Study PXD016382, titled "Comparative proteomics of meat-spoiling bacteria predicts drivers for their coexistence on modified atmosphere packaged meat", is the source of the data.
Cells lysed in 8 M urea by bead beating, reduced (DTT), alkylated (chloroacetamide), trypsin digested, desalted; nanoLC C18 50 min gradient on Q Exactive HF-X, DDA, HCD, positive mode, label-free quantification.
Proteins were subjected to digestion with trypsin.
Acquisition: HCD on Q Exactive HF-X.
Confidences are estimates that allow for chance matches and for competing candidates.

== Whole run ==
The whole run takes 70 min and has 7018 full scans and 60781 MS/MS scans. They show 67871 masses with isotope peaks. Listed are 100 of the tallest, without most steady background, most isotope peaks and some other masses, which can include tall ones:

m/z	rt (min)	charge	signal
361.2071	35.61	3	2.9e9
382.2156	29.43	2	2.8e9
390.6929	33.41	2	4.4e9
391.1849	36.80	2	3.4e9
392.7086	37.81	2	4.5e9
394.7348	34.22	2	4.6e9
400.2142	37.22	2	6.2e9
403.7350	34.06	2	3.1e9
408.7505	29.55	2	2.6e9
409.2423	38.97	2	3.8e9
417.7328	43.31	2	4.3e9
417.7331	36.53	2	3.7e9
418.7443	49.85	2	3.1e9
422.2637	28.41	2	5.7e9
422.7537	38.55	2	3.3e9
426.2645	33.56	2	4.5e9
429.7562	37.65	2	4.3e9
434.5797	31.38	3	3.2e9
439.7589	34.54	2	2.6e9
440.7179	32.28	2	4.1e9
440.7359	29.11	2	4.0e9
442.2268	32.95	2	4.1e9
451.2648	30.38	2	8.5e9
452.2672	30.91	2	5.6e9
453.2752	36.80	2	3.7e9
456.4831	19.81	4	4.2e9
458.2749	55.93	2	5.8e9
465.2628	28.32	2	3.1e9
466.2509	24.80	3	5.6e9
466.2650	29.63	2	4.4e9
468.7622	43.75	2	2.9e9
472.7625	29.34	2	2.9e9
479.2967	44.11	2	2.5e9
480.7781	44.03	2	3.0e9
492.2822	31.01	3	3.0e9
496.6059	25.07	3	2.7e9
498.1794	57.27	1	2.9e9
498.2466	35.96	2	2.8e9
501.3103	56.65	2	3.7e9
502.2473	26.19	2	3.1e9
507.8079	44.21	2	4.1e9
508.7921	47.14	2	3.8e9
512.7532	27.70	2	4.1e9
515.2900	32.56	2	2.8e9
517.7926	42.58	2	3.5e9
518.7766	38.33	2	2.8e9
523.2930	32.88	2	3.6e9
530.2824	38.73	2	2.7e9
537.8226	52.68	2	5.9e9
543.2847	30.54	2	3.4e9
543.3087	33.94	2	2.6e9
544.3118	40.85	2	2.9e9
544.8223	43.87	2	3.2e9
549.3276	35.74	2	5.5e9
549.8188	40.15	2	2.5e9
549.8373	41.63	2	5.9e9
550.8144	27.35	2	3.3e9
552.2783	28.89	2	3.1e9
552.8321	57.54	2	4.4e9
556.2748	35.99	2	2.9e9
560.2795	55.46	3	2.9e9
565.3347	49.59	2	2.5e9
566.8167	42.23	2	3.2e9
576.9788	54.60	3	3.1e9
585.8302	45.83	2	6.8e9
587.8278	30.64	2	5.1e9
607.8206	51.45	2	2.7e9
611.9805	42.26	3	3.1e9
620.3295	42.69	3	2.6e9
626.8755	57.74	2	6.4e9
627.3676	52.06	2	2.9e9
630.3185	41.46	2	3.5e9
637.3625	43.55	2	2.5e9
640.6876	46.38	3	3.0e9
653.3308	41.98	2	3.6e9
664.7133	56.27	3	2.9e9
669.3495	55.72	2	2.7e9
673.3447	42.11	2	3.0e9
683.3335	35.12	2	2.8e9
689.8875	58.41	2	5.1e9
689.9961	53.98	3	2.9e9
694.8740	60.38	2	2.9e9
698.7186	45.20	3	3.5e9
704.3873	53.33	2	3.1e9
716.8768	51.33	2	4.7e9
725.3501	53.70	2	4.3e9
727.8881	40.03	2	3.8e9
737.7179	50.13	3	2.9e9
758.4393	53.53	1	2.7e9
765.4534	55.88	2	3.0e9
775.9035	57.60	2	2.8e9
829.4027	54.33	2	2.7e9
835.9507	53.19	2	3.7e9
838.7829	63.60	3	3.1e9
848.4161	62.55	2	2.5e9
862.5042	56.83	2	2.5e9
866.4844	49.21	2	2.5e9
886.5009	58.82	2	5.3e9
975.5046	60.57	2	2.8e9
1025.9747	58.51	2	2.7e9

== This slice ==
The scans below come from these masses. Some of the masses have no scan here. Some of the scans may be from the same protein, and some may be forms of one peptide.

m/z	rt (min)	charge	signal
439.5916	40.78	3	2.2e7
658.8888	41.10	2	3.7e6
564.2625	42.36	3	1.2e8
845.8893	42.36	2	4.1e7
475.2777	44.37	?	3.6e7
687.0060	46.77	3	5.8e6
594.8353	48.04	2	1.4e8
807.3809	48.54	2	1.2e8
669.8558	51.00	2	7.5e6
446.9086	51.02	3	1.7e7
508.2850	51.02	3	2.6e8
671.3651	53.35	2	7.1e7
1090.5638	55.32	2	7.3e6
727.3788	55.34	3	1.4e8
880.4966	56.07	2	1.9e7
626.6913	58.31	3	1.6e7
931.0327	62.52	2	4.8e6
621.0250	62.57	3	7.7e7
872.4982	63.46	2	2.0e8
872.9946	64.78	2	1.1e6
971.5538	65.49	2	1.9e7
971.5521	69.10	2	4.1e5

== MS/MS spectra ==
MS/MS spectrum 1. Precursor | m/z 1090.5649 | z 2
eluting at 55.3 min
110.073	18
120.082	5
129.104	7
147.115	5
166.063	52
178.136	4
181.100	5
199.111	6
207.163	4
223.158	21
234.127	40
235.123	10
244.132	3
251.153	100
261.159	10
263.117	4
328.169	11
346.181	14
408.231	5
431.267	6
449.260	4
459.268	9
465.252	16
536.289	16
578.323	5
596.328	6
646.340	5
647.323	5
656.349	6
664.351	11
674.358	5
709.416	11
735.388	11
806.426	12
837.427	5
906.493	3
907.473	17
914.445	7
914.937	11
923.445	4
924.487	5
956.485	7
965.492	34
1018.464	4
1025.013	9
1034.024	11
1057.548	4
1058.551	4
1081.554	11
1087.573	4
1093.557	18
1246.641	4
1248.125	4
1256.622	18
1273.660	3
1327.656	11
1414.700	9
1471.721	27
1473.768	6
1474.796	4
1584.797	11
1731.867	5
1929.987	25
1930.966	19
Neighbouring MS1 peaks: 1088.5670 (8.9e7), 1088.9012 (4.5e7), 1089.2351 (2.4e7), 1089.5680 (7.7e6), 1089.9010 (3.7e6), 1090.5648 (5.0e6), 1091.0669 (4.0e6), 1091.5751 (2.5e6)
Explained peaks: y1 +K = 147.115, y2 +N = 261.159, y3 +F = 408.231, y4 +G = 465.252, y5 +A = 536.289, y6 +Q = 664.351, y7 +A = 735.388, y8 +A = 806.426, y9 +T = 907.473, y10 +W = 1093.557, y11 +Y = 1256.622, y12 +A = 1327.656, y13 +S = 1414.700, y14 +G = 1471.721, y15 +L = 1584.797, y16 +F = 1731.867, y18 +PT = 1929.987, y18++ = 965.492, y19++ +H = 1034.024, b2 +IH = 251.153, b4 +PT = 449.260, b5 +F = 596.328, b6 +L = 709.416, b10 = 1087.573, b11 +W = 1273.660, y1-H2O = 129.104, y2-NH3 = 244.132, y6-NH3 = 647.323, y18-H2O++ = 956.485, y19-H2O++ = 1025.013, b5-H2O = 578.323, b9-H2O = 906.493, a2 = 223.158, p-H2O++ = 1081.554, PT-H2O internal = 181.100, PT internal = 199.111, HP internal = 235.123, AQAG internal = 328.169, PTF internal = 346.181, PTFL internal = 459.268, immonium H = 110.073, immonium F = 120.082
Putative IDs:
1. IHPTFLGSAYWTAAQAGFNK (99%)
From: Fructose permease (KII88_01875, A0AB35FXL9)

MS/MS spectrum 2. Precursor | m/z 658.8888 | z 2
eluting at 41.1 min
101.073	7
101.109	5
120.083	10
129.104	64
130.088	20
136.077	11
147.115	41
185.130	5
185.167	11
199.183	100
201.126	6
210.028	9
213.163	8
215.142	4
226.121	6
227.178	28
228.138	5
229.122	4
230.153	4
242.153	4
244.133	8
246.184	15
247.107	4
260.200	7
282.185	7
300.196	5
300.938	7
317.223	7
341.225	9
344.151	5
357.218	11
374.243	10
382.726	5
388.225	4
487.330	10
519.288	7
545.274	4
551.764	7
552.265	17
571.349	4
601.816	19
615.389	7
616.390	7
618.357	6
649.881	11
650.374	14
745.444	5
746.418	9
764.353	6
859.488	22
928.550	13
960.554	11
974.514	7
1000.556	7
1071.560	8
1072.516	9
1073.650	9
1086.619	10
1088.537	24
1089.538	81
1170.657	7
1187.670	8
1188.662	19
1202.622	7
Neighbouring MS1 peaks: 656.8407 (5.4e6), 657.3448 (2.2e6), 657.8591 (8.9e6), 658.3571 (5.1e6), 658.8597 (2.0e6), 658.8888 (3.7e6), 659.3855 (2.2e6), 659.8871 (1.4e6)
Explained peaks: y1 +K = 147.115, y2 +V = 246.184, y3 +A = 317.223, y5 +SD = 519.288, y6 +V = 618.357, y7 +Q = 746.418, y8 +L = 859.488, y9 +T = 960.554, y10 +L = 1073.650, y11 +D = 1188.662, b2 +KD = 244.133, b3 +L = 357.218, b5 +TL = 571.349, b9 = 1000.556, b10 +A = 1071.560, b11 +V = 1170.657, y1-H2O = 129.104, y1-NH3 = 130.088, y3-NH3 = 300.196, b2-H2O = 226.121, a1 = 101.109, p-H2O++ = 649.881, p-NH3++ = 650.374, LQV internal = 341.225, immonium Q = 101.073
Putative IDs:
1. KDLTLQVSDAVK (90%)
From: ATP-dependent Clp protease ATP-binding subunit (KII88_08540, A0AB35G192)

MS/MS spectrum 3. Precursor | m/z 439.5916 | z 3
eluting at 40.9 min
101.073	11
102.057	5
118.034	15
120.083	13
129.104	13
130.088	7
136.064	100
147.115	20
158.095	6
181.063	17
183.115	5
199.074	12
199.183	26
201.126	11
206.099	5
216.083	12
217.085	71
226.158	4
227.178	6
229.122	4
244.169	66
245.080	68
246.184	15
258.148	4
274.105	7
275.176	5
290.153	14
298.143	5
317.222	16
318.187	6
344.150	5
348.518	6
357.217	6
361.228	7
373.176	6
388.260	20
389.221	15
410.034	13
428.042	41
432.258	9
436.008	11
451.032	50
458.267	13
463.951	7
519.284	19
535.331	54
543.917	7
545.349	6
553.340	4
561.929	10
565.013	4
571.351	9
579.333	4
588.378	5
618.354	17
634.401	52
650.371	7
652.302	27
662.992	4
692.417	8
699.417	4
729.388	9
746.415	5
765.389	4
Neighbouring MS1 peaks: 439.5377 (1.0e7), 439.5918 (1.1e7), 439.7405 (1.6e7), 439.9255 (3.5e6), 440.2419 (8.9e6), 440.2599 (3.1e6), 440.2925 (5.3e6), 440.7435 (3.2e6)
The same neutral mass as scan 2, in a different charge state and at about the same time. Shared peaks include scan 2's b3, b5, y1, y2, y3, y5, y6 and y7.
Explained peaks: y1 +K = 147.115, y2 +V = 246.184, y3 +A = 317.222, y5 +SD = 519.284, y6 +V = 618.354, y7 +Q = 746.415, b3 +KDL = 357.217, b4 +T = 458.267, b5 +L = 571.351, b6 +Q = 699.417, y1-H2O = 129.104, y1-NH3 = 130.088, y7-NH3 = 729.388, b5-H2O = 553.340, immonium Q = 101.073
Putative IDs:
1. KDLTLQVSDAVK (90%)
From: ATP-dependent Clp protease ATP-binding subunit (KII88_08540, A0AB35G192)

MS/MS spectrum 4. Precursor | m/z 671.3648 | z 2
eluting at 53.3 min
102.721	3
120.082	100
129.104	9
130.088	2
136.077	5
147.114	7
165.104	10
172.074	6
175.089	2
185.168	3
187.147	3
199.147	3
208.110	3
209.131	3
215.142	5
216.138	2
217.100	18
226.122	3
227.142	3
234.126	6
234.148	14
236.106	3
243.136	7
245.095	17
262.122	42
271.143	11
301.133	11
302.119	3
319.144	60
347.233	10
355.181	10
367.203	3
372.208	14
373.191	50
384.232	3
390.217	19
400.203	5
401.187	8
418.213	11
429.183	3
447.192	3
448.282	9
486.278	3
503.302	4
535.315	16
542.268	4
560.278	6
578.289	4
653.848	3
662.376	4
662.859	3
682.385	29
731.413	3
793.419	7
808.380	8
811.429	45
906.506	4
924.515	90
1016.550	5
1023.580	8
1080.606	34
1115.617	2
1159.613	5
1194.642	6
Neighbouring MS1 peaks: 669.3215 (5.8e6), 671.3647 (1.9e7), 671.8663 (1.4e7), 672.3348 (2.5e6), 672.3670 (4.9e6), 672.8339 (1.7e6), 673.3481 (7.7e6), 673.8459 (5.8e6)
Explained peaks: y1 +K = 147.114, y2 +S = 234.148, y3 +L = 347.233, y4 +T = 448.282, y5 +S = 535.315, y6 +F = 682.385, y7 +E = 811.429, y8 +I = 924.515, y9 +V = 1023.580, y10 +G = 1080.606, y11 +N = 1194.642, b2 +FN = 262.122, b3 +G = 319.144, b4 +V = 418.213, y1-H2O = 129.104, y1-NH3 = 130.088, y2-H2O = 216.138, y7-H2O = 793.419, y8-H2O = 906.506, b2-NH3 = 245.095, b3-H2O = 301.133, b3-NH3 = 302.119, b4-H2O = 400.203, b4-NH3 = 401.187, a2 = 234.126, a4 = 390.217, NG internal = 172.074, TL-CO internal = 187.147, TL internal = 215.142, IE internal = 243.136, NGV internal = 271.143, NGVI internal = 384.232, immonium F = 120.082
Putative IDs:
1. FNGVIEFSTLSK (99%)
From: ATP-dependent Clp protease ATP-binding subunit (KII88_08540, A0AB35G192)

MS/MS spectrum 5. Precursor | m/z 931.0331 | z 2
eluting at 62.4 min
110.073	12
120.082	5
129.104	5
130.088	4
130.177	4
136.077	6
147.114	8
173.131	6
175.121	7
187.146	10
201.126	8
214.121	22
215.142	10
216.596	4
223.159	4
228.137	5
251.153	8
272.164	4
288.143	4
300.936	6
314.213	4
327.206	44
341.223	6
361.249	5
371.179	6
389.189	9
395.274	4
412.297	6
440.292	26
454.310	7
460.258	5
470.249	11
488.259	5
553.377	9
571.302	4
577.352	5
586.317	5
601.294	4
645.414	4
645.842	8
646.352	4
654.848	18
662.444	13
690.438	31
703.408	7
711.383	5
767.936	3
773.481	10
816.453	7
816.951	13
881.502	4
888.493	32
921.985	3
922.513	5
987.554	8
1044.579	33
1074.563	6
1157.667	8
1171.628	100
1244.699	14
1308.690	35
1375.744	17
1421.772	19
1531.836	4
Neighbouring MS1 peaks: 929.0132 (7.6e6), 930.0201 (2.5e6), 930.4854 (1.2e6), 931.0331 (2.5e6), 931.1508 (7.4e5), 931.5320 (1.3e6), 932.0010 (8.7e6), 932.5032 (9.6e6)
Explained peaks: y1 +R = 175.121, y6 = 773.481, y10 = 1171.628, y10++ = 586.317, y11 +H = 1308.690, y11++ = 654.848, y12 +L = 1421.772, y13++ +I = 767.936, y15++ +NL = 881.502, b2 +VN = 214.121, b3 +L = 327.206, b4 +I = 440.292, b5 +L = 553.377, b6 +H = 690.438, y11-H2O++ = 645.842, a4 = 412.297, a6 = 662.444, p-NH3++ = 922.513, LH-CO internal = 223.159, NL internal = 228.137, LH internal = 251.153, NLI internal = 341.223, NLIL internal = 454.310, immonium H = 110.073
Putative IDs:
1. VNLILHPADDLMQILR (99%)
From: Fructose permease (KII88_01875, A0AB35FXL9)
Probably co-isolated: SIMGVMSLGVGQGADVTIK (2+, m/z 932.00): y1 = 147.114, b2 = 201.126, y3 = 361.249, b4 = 389.189, b5 = 488.259, y7 = 703.408, y9 = 888.493, y10 = 987.554, y11 = 1044.579, y12 = 1157.667, y13 = 1244.699, y14 = 1375.744, y16 = 1531.836

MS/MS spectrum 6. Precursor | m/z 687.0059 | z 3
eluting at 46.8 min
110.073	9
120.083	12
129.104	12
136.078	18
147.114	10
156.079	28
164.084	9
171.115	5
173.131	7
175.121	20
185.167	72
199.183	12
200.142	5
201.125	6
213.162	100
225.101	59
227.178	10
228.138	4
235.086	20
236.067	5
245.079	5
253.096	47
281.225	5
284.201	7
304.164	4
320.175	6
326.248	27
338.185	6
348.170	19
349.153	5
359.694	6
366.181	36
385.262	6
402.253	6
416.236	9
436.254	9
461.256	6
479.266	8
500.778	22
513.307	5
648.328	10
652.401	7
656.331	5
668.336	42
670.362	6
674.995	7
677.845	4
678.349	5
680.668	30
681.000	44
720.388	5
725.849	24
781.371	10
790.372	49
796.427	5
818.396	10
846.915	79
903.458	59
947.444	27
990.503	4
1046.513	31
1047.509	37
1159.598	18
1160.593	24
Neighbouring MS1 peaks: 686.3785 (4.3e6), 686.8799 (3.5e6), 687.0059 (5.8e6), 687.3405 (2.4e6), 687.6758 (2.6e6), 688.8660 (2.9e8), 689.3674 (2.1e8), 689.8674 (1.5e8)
Explained peaks: y1 +R = 175.121, y3 +PL = 385.262, y8++ = 436.254, y9++ +E = 500.778, y12++ +GYD = 668.336, y13++ +D = 725.849, y14++ +E = 790.372, y15++ +I = 846.915, y16++ +L = 903.458, y17+++ +H = 648.328, b2 +N(deam)H = 253.096, b3 +L = 366.181, b4 +I = 479.266, y6-NH3 = 652.401, y14-H2O++ = 781.371, b2-H2O = 235.086, b2-NH3 = 236.067, b3-H2O = 348.170, b3-NH3 = 349.153, b4-H2O = 461.256, a2 = 225.101, a3 = 338.185, p-H2O+++ = 680.668, p-NH3+++ = 681.000, LI-CO internal = 199.183, LI internal = 227.178, ED internal = 245.079, immonium H = 110.073, immonium Y = 136.078
Putative IDs:
1. N(deam)HLIEDGYDEAMGARPLR at M+1 (90%)
From: ATP-dependent Clp protease ATP-binding subunit (KII88_08540, A0AB35G192)

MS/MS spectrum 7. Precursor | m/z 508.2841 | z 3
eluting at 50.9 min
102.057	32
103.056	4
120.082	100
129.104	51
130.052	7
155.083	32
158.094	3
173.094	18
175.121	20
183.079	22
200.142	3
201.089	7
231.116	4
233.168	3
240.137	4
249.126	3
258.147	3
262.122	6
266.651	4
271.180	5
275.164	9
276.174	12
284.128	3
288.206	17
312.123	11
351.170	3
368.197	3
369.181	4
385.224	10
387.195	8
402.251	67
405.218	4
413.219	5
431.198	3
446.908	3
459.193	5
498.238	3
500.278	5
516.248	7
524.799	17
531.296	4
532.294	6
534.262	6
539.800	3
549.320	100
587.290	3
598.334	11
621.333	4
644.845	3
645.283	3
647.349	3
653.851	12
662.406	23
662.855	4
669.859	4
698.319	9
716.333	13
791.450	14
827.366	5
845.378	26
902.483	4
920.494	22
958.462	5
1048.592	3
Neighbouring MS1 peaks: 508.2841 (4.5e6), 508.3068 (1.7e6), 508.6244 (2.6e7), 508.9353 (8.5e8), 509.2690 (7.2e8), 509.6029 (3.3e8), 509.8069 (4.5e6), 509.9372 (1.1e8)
Explained peaks: y1 +R = 175.121, y3 +LN = 402.251, y4 +F = 549.320, y4++ = 275.164, y8++ = 539.800, y9++ +Y = 621.333, y10++ +P = 669.859, y10+++ = 446.908, y1-NH3 = 158.094, y3-NH3 = 385.224, y4-NH3 = 532.294, y4-NH3++ = 266.651, immonium E = 102.057, immonium F = 120.082
Putative IDs:
1. LAPYFRPEFLNR (80%)
2. LAPYFRPEFNLR (15%)
The peaks leave doubt about the order of one residue pair.
From: ATP-dependent Clp protease ATP-binding subunit (KII88_08540, A0AB35G192), if the peptide is right

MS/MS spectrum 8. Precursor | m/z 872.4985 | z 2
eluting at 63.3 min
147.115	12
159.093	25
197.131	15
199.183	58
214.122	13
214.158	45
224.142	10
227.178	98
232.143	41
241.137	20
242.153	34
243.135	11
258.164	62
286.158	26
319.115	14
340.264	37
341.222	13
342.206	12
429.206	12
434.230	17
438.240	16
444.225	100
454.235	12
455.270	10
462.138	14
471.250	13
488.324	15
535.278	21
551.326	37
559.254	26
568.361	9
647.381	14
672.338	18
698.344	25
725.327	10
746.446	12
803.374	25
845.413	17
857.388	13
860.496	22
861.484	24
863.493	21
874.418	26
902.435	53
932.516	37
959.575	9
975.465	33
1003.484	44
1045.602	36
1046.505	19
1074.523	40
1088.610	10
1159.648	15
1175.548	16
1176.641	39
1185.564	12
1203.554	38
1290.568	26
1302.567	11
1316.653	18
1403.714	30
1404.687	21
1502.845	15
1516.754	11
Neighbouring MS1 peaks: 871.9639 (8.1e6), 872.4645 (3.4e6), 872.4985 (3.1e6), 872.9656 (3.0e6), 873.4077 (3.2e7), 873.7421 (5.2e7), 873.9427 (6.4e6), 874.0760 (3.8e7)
Explained peaks: y1 +K = 147.115, y6 = 647.381, y7 +V = 746.446, y8 +D = 861.484, y9 +A = 932.516, y10 +L = 1045.602, y11 +M = 1176.641, y14 +VNL = 1502.845, b2 +QI = 242.153, b3 +V = 341.222, b4 +N = 455.270, b2-H2O = 224.142, b4-NH3 = 438.240, b5-NH3 = 551.326, a2 = 214.158, p-H2O++ = 863.493
Putative IDs:
1. QIVNLMLADVSQTLAK (99%)
From: ATP-dependent Clp protease ATP-binding subunit (KII88_08540, A0AB35G192)

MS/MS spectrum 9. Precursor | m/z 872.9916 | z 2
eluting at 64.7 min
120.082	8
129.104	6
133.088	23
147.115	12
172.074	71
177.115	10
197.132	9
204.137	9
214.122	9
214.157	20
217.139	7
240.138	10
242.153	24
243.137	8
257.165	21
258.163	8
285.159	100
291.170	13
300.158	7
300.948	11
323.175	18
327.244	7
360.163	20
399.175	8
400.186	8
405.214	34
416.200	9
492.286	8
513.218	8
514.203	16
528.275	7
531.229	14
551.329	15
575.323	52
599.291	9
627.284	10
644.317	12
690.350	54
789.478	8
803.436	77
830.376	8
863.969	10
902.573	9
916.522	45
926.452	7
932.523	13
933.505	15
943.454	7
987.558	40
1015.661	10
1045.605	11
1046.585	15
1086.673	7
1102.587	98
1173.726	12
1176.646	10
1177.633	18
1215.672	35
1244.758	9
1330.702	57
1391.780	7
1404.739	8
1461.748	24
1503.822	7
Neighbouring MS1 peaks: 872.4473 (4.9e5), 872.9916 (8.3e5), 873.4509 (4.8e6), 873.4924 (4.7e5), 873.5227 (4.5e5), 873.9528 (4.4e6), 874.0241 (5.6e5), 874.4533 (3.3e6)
Explained peaks: y1 +K = 147.115, y9 = 933.505, y10 +L = 1046.585, y11 +M = 1177.633, y13 +NL = 1404.739, y14 +V = 1503.822, b2 +QI = 242.153, y1-H2O = 129.104, b5-NH3 = 551.329, a2 = 214.157, p-H2O++ = 863.969
Putative IDs:
1. QIVNLMLADVSQ(deam)TLAK (30%)
2. QIVN(deam)LMLADVSQTLAK (25%)
3. other (45%)
The fragments leave the site open.
From: ATP-dependent Clp protease ATP-binding subunit (KII88_08540, A0AB35G192), if the peptide is right

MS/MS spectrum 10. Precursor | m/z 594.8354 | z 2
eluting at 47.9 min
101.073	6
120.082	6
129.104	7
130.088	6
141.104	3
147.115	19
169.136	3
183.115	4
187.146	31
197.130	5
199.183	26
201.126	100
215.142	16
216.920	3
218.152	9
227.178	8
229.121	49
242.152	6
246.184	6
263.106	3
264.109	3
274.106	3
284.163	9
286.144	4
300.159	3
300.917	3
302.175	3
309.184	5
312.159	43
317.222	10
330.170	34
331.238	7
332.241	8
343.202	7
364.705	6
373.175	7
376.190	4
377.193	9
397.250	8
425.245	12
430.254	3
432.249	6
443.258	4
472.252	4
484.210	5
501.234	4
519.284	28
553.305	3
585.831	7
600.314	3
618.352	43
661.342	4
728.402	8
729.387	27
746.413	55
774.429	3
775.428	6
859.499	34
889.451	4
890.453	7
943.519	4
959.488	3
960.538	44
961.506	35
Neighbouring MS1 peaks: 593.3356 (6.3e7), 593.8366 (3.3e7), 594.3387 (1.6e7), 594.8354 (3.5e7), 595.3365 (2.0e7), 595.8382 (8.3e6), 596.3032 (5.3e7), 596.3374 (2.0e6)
Against scan 3, this peptide measures about 128.10 Da lighter. Shared peaks include scan 3's y1, y2, y3, y5, y6 and y7. Moved by the same mass: that scan's b3 to 229.121 (b2 here), b4 to 330.170 (b3 here), b5 to 443.258 (b4 here).
Explained peaks: y1 +K = 147.115, y2 +V = 246.184, y3 +A = 317.222, y4 +D = 432.249, y5 +S = 519.284, y6 +V = 618.352, y7 +Q = 746.413, y8 +L = 859.499, y8++ = 430.254, b2 +DL = 229.121, b3 +T = 330.170, b4 +L = 443.258, y1-H2O = 129.104, y1-NH3 = 130.088, y7-H2O = 728.402, y7-NH3 = 729.387, y7-H2O++ = 364.705, y9-NH3 = 943.519, b3-H2O = 312.159, b4-H2O = 425.245, b5-H2O = 553.305, a2 = 201.126, a3 = 302.175, p-H2O++ = 585.831, LT-CO internal = 187.146, LT-H2O internal = 197.130, LT internal = 215.142, LQ internal = 242.152, SDA internal = 274.106, DAV internal = 286.144, TLQ internal = 343.202, VSDA internal = 373.175, immonium Q = 101.073
Putative IDs:
1. DLTLQVSDAVK (99%)
From: ATP-dependent Clp protease ATP-binding subunit (KII88_08540, A0AB35G192)

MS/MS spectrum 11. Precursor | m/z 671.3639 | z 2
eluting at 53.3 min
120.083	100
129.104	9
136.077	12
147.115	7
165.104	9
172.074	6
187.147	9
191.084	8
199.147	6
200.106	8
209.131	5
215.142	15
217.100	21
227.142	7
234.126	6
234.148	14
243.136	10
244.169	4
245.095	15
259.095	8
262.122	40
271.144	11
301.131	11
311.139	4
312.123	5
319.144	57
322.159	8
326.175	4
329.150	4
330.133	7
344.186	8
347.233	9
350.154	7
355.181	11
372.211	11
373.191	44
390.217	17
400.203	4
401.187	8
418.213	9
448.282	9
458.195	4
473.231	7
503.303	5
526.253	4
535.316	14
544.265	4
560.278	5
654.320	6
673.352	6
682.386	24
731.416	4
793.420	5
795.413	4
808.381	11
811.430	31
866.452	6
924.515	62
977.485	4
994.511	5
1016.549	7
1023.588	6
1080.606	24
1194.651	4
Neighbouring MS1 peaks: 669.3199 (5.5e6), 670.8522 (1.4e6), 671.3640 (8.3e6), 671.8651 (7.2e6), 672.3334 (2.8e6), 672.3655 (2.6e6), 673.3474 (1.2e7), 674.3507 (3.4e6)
Same precursor as scan 4 and at about the same time. Recurring here: scan 4's y4, y5, y6, y7, y8, y9, y10 and y11.
Explained peaks: y1 +K = 147.115, y2 +S = 234.148, y3 +L = 347.233, y4 +T = 448.282, y5 +S = 535.316, y6 +F = 682.386, y7 +E = 811.430, y8 +I = 924.515, y9 +V = 1023.588, y10 +G = 1080.606, y11 +N = 1194.651, b2 +FN = 262.122, b3 +G = 319.144, b4 +V = 418.213, y1-H2O = 129.104, y7-H2O = 793.420, b2-NH3 = 245.095, b3-H2O = 301.131, b4-H2O = 400.203, b4-NH3 = 401.187, b9-H2O = 977.485, a2 = 234.126, a4 = 390.217, NG internal = 172.074, TL-CO internal = 187.147, TL internal = 215.142, IE internal = 243.136, NGV internal = 271.144, immonium F = 120.083
Putative IDs:
1. FNGVIEFSTLSK (99%)
From: ATP-dependent Clp protease ATP-binding subunit (KII88_08540, A0AB35G192)

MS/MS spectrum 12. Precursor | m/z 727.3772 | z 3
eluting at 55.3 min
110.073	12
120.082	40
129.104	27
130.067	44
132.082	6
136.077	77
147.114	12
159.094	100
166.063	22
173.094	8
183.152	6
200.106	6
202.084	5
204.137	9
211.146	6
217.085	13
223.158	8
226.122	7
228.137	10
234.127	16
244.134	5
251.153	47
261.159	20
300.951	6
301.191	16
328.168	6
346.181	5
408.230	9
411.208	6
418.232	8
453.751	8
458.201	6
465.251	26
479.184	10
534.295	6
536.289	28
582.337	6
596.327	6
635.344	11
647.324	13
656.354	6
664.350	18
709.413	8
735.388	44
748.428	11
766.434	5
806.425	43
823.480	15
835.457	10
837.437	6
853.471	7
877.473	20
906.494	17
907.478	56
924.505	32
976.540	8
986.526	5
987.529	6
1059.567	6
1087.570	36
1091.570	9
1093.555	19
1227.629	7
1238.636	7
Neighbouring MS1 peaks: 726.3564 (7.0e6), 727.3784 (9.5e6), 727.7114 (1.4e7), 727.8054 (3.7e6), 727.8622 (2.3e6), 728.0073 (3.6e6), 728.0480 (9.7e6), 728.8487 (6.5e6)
Same neutral mass as scan 1, in a different charge state and at about the same time. Recurring here: that scan's y3, y4, y5, y6, y7, y8, y9 and y10.
Explained peaks: y1 +K = 147.114, y2 +N = 261.159, y3 +F = 408.230, y4 +G = 465.251, y5 +A = 536.289, y6 +Q = 664.350, y7 +A = 735.388, y8 +A = 806.425, y9 +T = 907.478, y10 +W = 1093.555, b2 +IH = 251.153, b5 +PTF = 596.327, b6 +L = 709.413, b7 +G = 766.434, b8 +S = 853.471, b9 +A = 924.505, b10 +Y = 1087.570, y1-H2O = 129.104, y2-NH3 = 244.134, y6-NH3 = 647.324, b7-H2O = 748.428, b8-H2O = 835.457, b8-H2O++ = 418.232, b9-H2O = 906.494, b9-H2O++ = 453.751, a2 = 223.158, TA internal = 173.094, AQ internal = 200.106, AQAG internal = 328.168, PTF internal = 346.181, immonium H = 110.073, immonium F = 120.082, immonium Y = 136.077, immonium W = 159.094
Putative IDs:
1. IHPTFLGSAYWTAAQAGFNK (99%)
From: Fructose permease (KII88_01875, A0AB35FXL9)
Probably co-isolated: TDFDVELTSAGTAK (2+, m/z 727.86): b2 = 217.085, b4 = 479.184, y6 = 534.295, y7 = 635.344, y9 = 877.473, y10 = 976.540, y11 = 1091.570, y12 = 1238.636

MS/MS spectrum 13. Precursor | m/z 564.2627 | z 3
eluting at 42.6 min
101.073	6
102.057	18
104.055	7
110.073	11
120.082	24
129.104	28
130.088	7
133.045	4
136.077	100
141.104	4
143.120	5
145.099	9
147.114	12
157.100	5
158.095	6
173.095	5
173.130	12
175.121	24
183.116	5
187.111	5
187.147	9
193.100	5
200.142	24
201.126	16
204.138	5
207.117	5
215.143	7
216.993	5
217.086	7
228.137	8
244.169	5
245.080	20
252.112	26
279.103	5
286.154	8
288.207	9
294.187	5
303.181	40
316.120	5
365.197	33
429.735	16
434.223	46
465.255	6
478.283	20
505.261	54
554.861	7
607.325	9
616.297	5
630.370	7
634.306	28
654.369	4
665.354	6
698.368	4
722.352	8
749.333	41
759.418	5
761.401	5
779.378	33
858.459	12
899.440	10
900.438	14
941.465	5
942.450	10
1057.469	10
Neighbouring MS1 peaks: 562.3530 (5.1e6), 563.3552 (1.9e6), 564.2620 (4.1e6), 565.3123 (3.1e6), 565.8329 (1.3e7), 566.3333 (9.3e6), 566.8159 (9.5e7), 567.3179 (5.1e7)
Explained peaks: y1 +R = 175.121, y3 +GA = 303.181, y4 +M = 434.223, y5 +A = 505.261, y6 +E = 634.306, y7 +D = 749.333, b2 +NH = 252.112, b3 +L = 365.197, b4 +I = 478.283, b5 +E = 607.325, b6 +D = 722.352, b7 +G = 779.378, b8 +Y = 942.450, b9 +D = 1057.469, y1-NH3 = 158.095, y3-NH3 = 286.154, y6-H2O = 616.297, ED-CO internal = 217.086, ED internal = 245.080, YD internal = 279.103, DEA internal = 316.120, immonium E = 102.057, immonium M = 104.055, immonium H = 110.073, immonium Y = 136.077
Putative IDs:
1. NHLIEDGYDEAMGAR (99%)
From: ATP-dependent Clp protease ATP-binding subunit (KII88_08540, A0AB35G192)

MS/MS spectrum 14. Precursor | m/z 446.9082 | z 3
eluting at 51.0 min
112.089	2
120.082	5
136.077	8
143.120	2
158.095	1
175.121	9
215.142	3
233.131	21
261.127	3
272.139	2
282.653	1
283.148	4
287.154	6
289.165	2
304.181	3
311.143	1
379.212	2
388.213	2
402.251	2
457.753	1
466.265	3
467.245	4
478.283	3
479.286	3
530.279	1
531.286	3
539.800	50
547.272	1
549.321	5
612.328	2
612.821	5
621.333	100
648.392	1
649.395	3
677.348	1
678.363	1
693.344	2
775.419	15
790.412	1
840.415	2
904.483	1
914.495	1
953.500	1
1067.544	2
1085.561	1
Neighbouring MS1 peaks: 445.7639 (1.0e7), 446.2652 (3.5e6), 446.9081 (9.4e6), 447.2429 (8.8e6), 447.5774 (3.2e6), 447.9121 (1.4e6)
Explained peaks: y1 +R = 175.121, y2 +N = 289.165, y3 +L = 402.251, y4 +F = 549.321, y5 +E = 678.363, y6 +P = 775.419, y6++ = 388.213, y7++ +R = 466.265, y8++ +F = 539.800, y9++ +Y = 621.333, b2 +PY = 261.127, b4++ +FR = 282.653, y1-NH3 = 158.095, y2-NH3 = 272.139, y7-NH3 = 914.495, y7-NH3++ = 457.753, y8-NH3++ = 531.286, y9-H2O++ = 612.328, y9-NH3++ = 612.821, b4-NH3 = 547.272, a2 = 233.131, YF-CO internal = 283.148, FR internal = 304.181, YF internal = 311.143, YFR internal = 467.245, FRPE internal = 530.279, immonium R-NH3 = 112.089, immonium F = 120.082, immonium Y = 136.077
Putative IDs:
1. PYFRPEFLNR (99%)
From: ATP-dependent Clp protease ATP-binding subunit (KII88_08540, A0AB35G192)

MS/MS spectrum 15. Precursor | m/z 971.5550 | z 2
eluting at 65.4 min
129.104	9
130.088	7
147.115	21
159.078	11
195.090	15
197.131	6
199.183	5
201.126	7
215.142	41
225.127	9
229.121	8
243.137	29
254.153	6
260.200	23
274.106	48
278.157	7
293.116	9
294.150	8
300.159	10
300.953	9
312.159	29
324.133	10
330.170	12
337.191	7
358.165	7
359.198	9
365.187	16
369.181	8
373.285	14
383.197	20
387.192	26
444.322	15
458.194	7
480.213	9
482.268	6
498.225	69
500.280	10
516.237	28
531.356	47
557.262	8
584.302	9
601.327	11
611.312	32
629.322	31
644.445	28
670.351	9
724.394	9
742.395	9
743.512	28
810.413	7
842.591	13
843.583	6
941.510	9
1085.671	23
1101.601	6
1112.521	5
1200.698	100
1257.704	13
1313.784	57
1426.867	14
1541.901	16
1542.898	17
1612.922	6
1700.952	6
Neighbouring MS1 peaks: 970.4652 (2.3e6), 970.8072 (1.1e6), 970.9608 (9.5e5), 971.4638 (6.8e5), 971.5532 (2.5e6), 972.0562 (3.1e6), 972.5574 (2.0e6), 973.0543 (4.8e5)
Explained peaks: y1 +K = 147.115, y2 +I = 260.200, y3 +I = 373.285, y4 +A = 444.322, y5 +S = 531.356, y6 +I = 644.445, y7 +V = 743.512, y10 +DQV = 1085.671, y11 +D = 1200.698, y12 +I = 1313.784, y13 +L = 1426.867, y14 +D = 1541.901, y15 +A = 1612.922, b2 +EL = 243.137, b3 +S = 330.170, b5 +AD = 516.237, b6 +L = 629.322, y1-H2O = 129.104, y1-NH3 = 130.088, b2-H2O = 225.127, b3-H2O = 312.159, b4-H2O = 383.197, b5-H2O = 498.225, b6-H2O = 611.312, b7-H2O = 724.394, a2 = 215.142, a6 = 601.327, SA internal = 159.078, LS internal = 201.126, DL internal = 229.121, SAD internal = 274.106, ADL internal = 300.159, LSAD internal = 387.192, DDQV internal = 458.194, y14 iso1 = 1542.898
Putative IDs:
1. ELSADLIDDQVVISAIIK (99%)
From: ATP-dependent Clp protease ATP-binding subunit (KII88_08540, A0AB35G192)

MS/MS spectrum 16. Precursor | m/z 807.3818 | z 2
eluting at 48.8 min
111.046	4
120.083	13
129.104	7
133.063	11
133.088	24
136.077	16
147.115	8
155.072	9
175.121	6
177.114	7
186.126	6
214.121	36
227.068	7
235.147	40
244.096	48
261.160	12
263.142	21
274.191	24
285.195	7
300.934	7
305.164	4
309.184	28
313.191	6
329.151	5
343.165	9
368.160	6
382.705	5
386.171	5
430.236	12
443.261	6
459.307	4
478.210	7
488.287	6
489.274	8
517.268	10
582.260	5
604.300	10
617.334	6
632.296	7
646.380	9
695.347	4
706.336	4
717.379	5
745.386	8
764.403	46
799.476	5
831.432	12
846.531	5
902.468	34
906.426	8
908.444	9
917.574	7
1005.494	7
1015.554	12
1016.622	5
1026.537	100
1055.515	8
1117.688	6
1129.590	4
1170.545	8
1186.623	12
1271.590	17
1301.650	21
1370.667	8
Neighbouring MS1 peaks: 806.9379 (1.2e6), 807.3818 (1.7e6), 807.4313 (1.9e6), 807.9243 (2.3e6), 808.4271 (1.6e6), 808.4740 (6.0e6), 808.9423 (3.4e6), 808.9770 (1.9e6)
Explained peaks: y1 +K = 147.115, y4 +PGE = 430.236, y5 +S = 517.268, y6 +D = 632.296, y7 +L = 745.386, y8 +Y = 908.444, y9 +F = 1055.515, y10 +D = 1170.545, y11 +T = 1271.590, y12 +V = 1370.667, b2 +DQ = 244.096, b3 +V = 343.165, y1-H2O = 129.104, b2-NH3 = 227.068, immonium F = 120.083, immonium Y = 136.077
Putative IDs:
1. DQVTDFYLDSPGEK (99%)
From: ATP-dependent Clp protease ATP-binding subunit (KII88_08540, A0AB35G192)
Probably co-isolated: GGVVDGNIANLDDINK (2+, m/z 807.42): b3 = 214.121, y2 = 261.160, b4 = 313.191, y4 = 489.274, y5 = 604.300, y7 = 831.432, y8 = 902.468, y9 = 1015.554, y11 = 1186.623, y12 = 1301.650

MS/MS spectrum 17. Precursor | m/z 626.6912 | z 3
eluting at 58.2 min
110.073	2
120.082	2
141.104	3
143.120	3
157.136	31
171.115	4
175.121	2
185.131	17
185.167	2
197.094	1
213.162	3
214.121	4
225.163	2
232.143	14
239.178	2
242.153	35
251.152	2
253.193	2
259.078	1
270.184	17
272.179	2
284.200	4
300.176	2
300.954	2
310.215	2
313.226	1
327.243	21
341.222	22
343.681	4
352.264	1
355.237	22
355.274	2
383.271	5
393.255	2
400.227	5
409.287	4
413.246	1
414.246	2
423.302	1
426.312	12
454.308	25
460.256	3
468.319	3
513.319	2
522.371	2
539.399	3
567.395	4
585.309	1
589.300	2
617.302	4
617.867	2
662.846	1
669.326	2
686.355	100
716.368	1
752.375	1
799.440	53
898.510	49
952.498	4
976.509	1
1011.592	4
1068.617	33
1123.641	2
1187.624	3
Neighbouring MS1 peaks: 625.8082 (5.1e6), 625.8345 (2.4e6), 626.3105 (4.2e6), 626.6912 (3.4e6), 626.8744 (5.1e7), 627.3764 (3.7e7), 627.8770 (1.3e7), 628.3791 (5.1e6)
Explained peaks: none made
Putative IDs: unassigned

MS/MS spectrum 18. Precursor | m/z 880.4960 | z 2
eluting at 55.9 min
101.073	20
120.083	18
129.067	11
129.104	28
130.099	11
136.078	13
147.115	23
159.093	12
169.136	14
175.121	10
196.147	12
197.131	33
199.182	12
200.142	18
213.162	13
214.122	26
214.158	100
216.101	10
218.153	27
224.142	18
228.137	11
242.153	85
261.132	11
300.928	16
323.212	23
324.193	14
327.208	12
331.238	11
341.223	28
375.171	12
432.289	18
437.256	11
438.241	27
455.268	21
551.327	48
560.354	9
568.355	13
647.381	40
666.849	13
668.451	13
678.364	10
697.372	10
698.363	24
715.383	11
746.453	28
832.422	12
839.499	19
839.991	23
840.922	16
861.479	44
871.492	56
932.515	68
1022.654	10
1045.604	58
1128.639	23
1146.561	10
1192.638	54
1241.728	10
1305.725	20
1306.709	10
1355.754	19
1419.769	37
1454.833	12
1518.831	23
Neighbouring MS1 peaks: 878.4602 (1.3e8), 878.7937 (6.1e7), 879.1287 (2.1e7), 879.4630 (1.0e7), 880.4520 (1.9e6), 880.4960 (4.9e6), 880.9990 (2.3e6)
Compared with scan 8, the neutral mass is about 15.99 Da heavier. Recurring here: scan 8's b3, b4, y1, y6, y7, y8, y9 and y10. Moved by the same mass: scan 8's y11 to 1192.638, y14 to 1518.831.
Explained peaks: y1 +K = 147.115, y2 +A = 218.153, y3 +L = 331.238, y4 +T = 432.289, y6 +SQ = 647.381, y7 +V = 746.453, y8 +D = 861.479, y9 +A = 932.515, y10 +L = 1045.604, y11 +M(ox) = 1192.638, y12 +L = 1305.725, y13 +N = 1419.769, y14 +V = 1518.831, b2 +QI = 242.153, b3 +V = 341.223, b4 +N = 455.268, b5 +L = 568.355, b6 +M(ox) = 715.383, y1-H2O = 129.104, y2-H2O = 200.142, y11-CH4SO = 1128.639, y12-CH4SO = 1241.728, y14-CH4SO = 1454.833, b2-H2O = 224.142, b3-H2O = 323.212, b3-NH3 = 324.193, b4-H2O = 437.256, b4-NH3 = 438.241, b5-NH3 = 551.327, b6-H2O = 697.372, b6-NH3 = 698.363, a1 = 101.073, a2 = 214.158, p-H2O++ = 871.492, IV internal = 213.162, VN internal = 214.122, SQ internal = 216.101, NL internal = 228.137, LM(ox) internal = 261.132, IVN internal = 327.208
Putative IDs:
1. QIVNLM(ox)LADVSQTLAK (99%)
From: ATP-dependent Clp protease ATP-binding subunit (KII88_08540, A0AB35G192)

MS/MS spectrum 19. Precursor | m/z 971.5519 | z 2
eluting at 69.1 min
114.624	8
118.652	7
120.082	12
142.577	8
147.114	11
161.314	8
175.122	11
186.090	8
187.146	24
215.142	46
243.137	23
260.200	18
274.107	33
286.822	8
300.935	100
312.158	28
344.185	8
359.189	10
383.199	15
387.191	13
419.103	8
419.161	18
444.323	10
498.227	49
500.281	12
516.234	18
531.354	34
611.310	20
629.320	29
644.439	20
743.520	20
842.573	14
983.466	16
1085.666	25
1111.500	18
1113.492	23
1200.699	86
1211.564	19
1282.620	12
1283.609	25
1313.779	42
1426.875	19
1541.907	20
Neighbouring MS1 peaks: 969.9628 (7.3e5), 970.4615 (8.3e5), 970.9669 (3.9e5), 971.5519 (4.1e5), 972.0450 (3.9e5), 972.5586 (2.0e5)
Same precursor as scan 15, but 4 min later. Recurring here: that scan's y4, y5, y6, y10, y11, y12, y13 and y14.
Explained peaks: y1 +K = 147.114, y2 +I = 260.200, y4 +AI = 444.323, y5 +S = 531.354, y6 +I = 644.439, y8 +VV = 842.573, y10 +DQ = 1085.666, y11 +D = 1200.699, y12 +I = 1313.779, y13 +L = 1426.875, y14 +D = 1541.907, b2 +EL = 243.137, b5 +SAD = 516.234, b6 +L = 629.320, b3-H2O = 312.158, b4-H2O = 383.199, b5-H2O = 498.227, b6-H2O = 611.310, a2 = 215.142, SAD internal = 274.107, LSAD internal = 387.191
Putative IDs:
1. ELSADLIDDQVVISAIIK (99%)
From: ATP-dependent Clp protease ATP-binding subunit (KII88_08540, A0AB35G192)

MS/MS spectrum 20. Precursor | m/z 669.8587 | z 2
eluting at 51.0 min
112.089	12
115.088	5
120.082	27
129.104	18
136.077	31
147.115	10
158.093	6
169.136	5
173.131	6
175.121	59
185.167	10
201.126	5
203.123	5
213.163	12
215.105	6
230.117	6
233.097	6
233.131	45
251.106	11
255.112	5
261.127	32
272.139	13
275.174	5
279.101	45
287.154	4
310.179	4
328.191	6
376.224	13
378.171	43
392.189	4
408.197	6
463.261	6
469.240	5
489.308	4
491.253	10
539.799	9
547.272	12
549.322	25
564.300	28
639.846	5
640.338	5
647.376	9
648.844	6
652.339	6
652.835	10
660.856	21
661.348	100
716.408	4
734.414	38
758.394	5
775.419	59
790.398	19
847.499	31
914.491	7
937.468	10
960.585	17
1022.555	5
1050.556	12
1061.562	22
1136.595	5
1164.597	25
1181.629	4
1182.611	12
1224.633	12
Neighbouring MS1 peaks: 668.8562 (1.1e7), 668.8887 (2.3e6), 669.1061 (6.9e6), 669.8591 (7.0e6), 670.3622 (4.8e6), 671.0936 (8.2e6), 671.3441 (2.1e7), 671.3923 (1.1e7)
Same neutral mass as scan 14, in a different charge state and at about the same time. Shared peaks include scan 14's b2, y1, y4, y6 and y8++.
Explained peaks: y1 +R = 175.121, y4 +FLN = 549.322, y6 +PE = 775.419, y8++ +FR = 539.799, b2 +PY = 261.127, b3 +F = 408.197, b4 +R = 564.300, b5 +P = 661.348, b6 +E = 790.398, b7 +F = 937.468, b7++ = 469.240, b8 +L = 1050.556, b9 +N = 1164.597, y1-NH3 = 158.093, y2-NH3 = 272.139, y6-NH3 = 758.394, y7-NH3 = 914.491, y8-NH3 = 1061.562, y9-NH3 = 1224.633, b4-NH3 = 547.272, a2 = 233.131, a8 = 1022.555, a9 = 1136.595, p-H2O++ = 660.856, immonium R-NH3 = 112.089, immonium F = 120.082, immonium Y = 136.077
Putative IDs:
1. PYFRPEFLNR (99%)
From: ATP-dependent Clp protease ATP-binding subunit (KII88_08540, A0AB35G192)

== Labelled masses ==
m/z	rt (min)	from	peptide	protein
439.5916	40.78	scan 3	KDLTLQVSDAVK	ATP-dependent Clp protease ATP-binding subunit (A0AB35G192)
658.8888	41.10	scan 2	KDLTLQVSDAVK	ATP-dependent Clp protease ATP-binding subunit (A0AB35G192)
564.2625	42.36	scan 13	NHLIEDGYDEAMGAR	ATP-dependent Clp protease ATP-binding subunit (A0AB35G192)
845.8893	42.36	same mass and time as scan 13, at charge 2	NHLIEDGYDEAMGAR	ATP-dependent Clp protease ATP-binding subunit (A0AB35G192)
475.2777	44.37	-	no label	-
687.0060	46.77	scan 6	N(deam)HLIEDGYDEAMGARPLR at M+1	ATP-dependent Clp protease ATP-binding subunit (A0AB35G192)
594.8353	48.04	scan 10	DLTLQVSDAVK	ATP-dependent Clp protease ATP-binding subunit (A0AB35G192)
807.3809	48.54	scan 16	DQVTDFYLDSPGEK	ATP-dependent Clp protease ATP-binding subunit (A0AB35G192)
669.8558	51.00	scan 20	PYFRPEFLNR	ATP-dependent Clp protease ATP-binding subunit (A0AB35G192)
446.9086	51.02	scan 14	PYFRPEFLNR	ATP-dependent Clp protease ATP-binding subunit (A0AB35G192)
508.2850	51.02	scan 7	LAPYFRPEFLNR (uncertain)	ATP-dependent Clp protease ATP-binding subunit (A0AB35G192), if the peptide is right
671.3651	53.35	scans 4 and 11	FNGVIEFSTLSK	ATP-dependent Clp protease ATP-binding subunit (A0AB35G192)
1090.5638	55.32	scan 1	IHPTFLGSAYWTAAQAGFNK	Fructose permease (A0AB35FXL9)
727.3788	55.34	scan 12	IHPTFLGSAYWTAAQAGFNK	Fructose permease (A0AB35FXL9)
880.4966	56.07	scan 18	QIVNLM(ox)LADVSQTLAK	ATP-dependent Clp protease ATP-binding subunit (A0AB35G192)
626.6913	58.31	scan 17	no label	-
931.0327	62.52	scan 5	VNLILHPADDLMQILR	Fructose permease (A0AB35FXL9)
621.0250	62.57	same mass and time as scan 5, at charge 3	VNLILHPADDLMQILR	Fructose permease (A0AB35FXL9)
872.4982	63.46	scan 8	QIVNLMLADVSQTLAK	ATP-dependent Clp protease ATP-binding subunit (A0AB35G192)
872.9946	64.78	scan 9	QIVNLMLADVSQ(deam)TLAK (only a guess)	ATP-dependent Clp protease ATP-binding subunit (A0AB35G192), if the peptide is right
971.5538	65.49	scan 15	ELSADLIDDQVVISAIIK	ATP-dependent Clp protease ATP-binding subunit (A0AB35G192)
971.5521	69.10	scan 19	ELSADLIDDQVVISAIIK	ATP-dependent Clp protease ATP-binding subunit (A0AB35G192)

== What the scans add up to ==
- Scans 1, 5 and 12: 2 peptides of Fructose permease (KII88_01875, A0AB35FXL9). These scans cover residues 48-67 and 162-177 of its 244 residues.
- Scans 2, 3, 4, 6, 8, 10, 11, 13, 14, 15, 16, 18, 19 and 20: 9 peptides of ATP-dependent Clp protease ATP-binding subunit (KII88_08540, A0AB35G192). These scans cover residues 595-616, 621-666 and 675-706 of its 707 residues. Scans 7 and 9 may belong here too.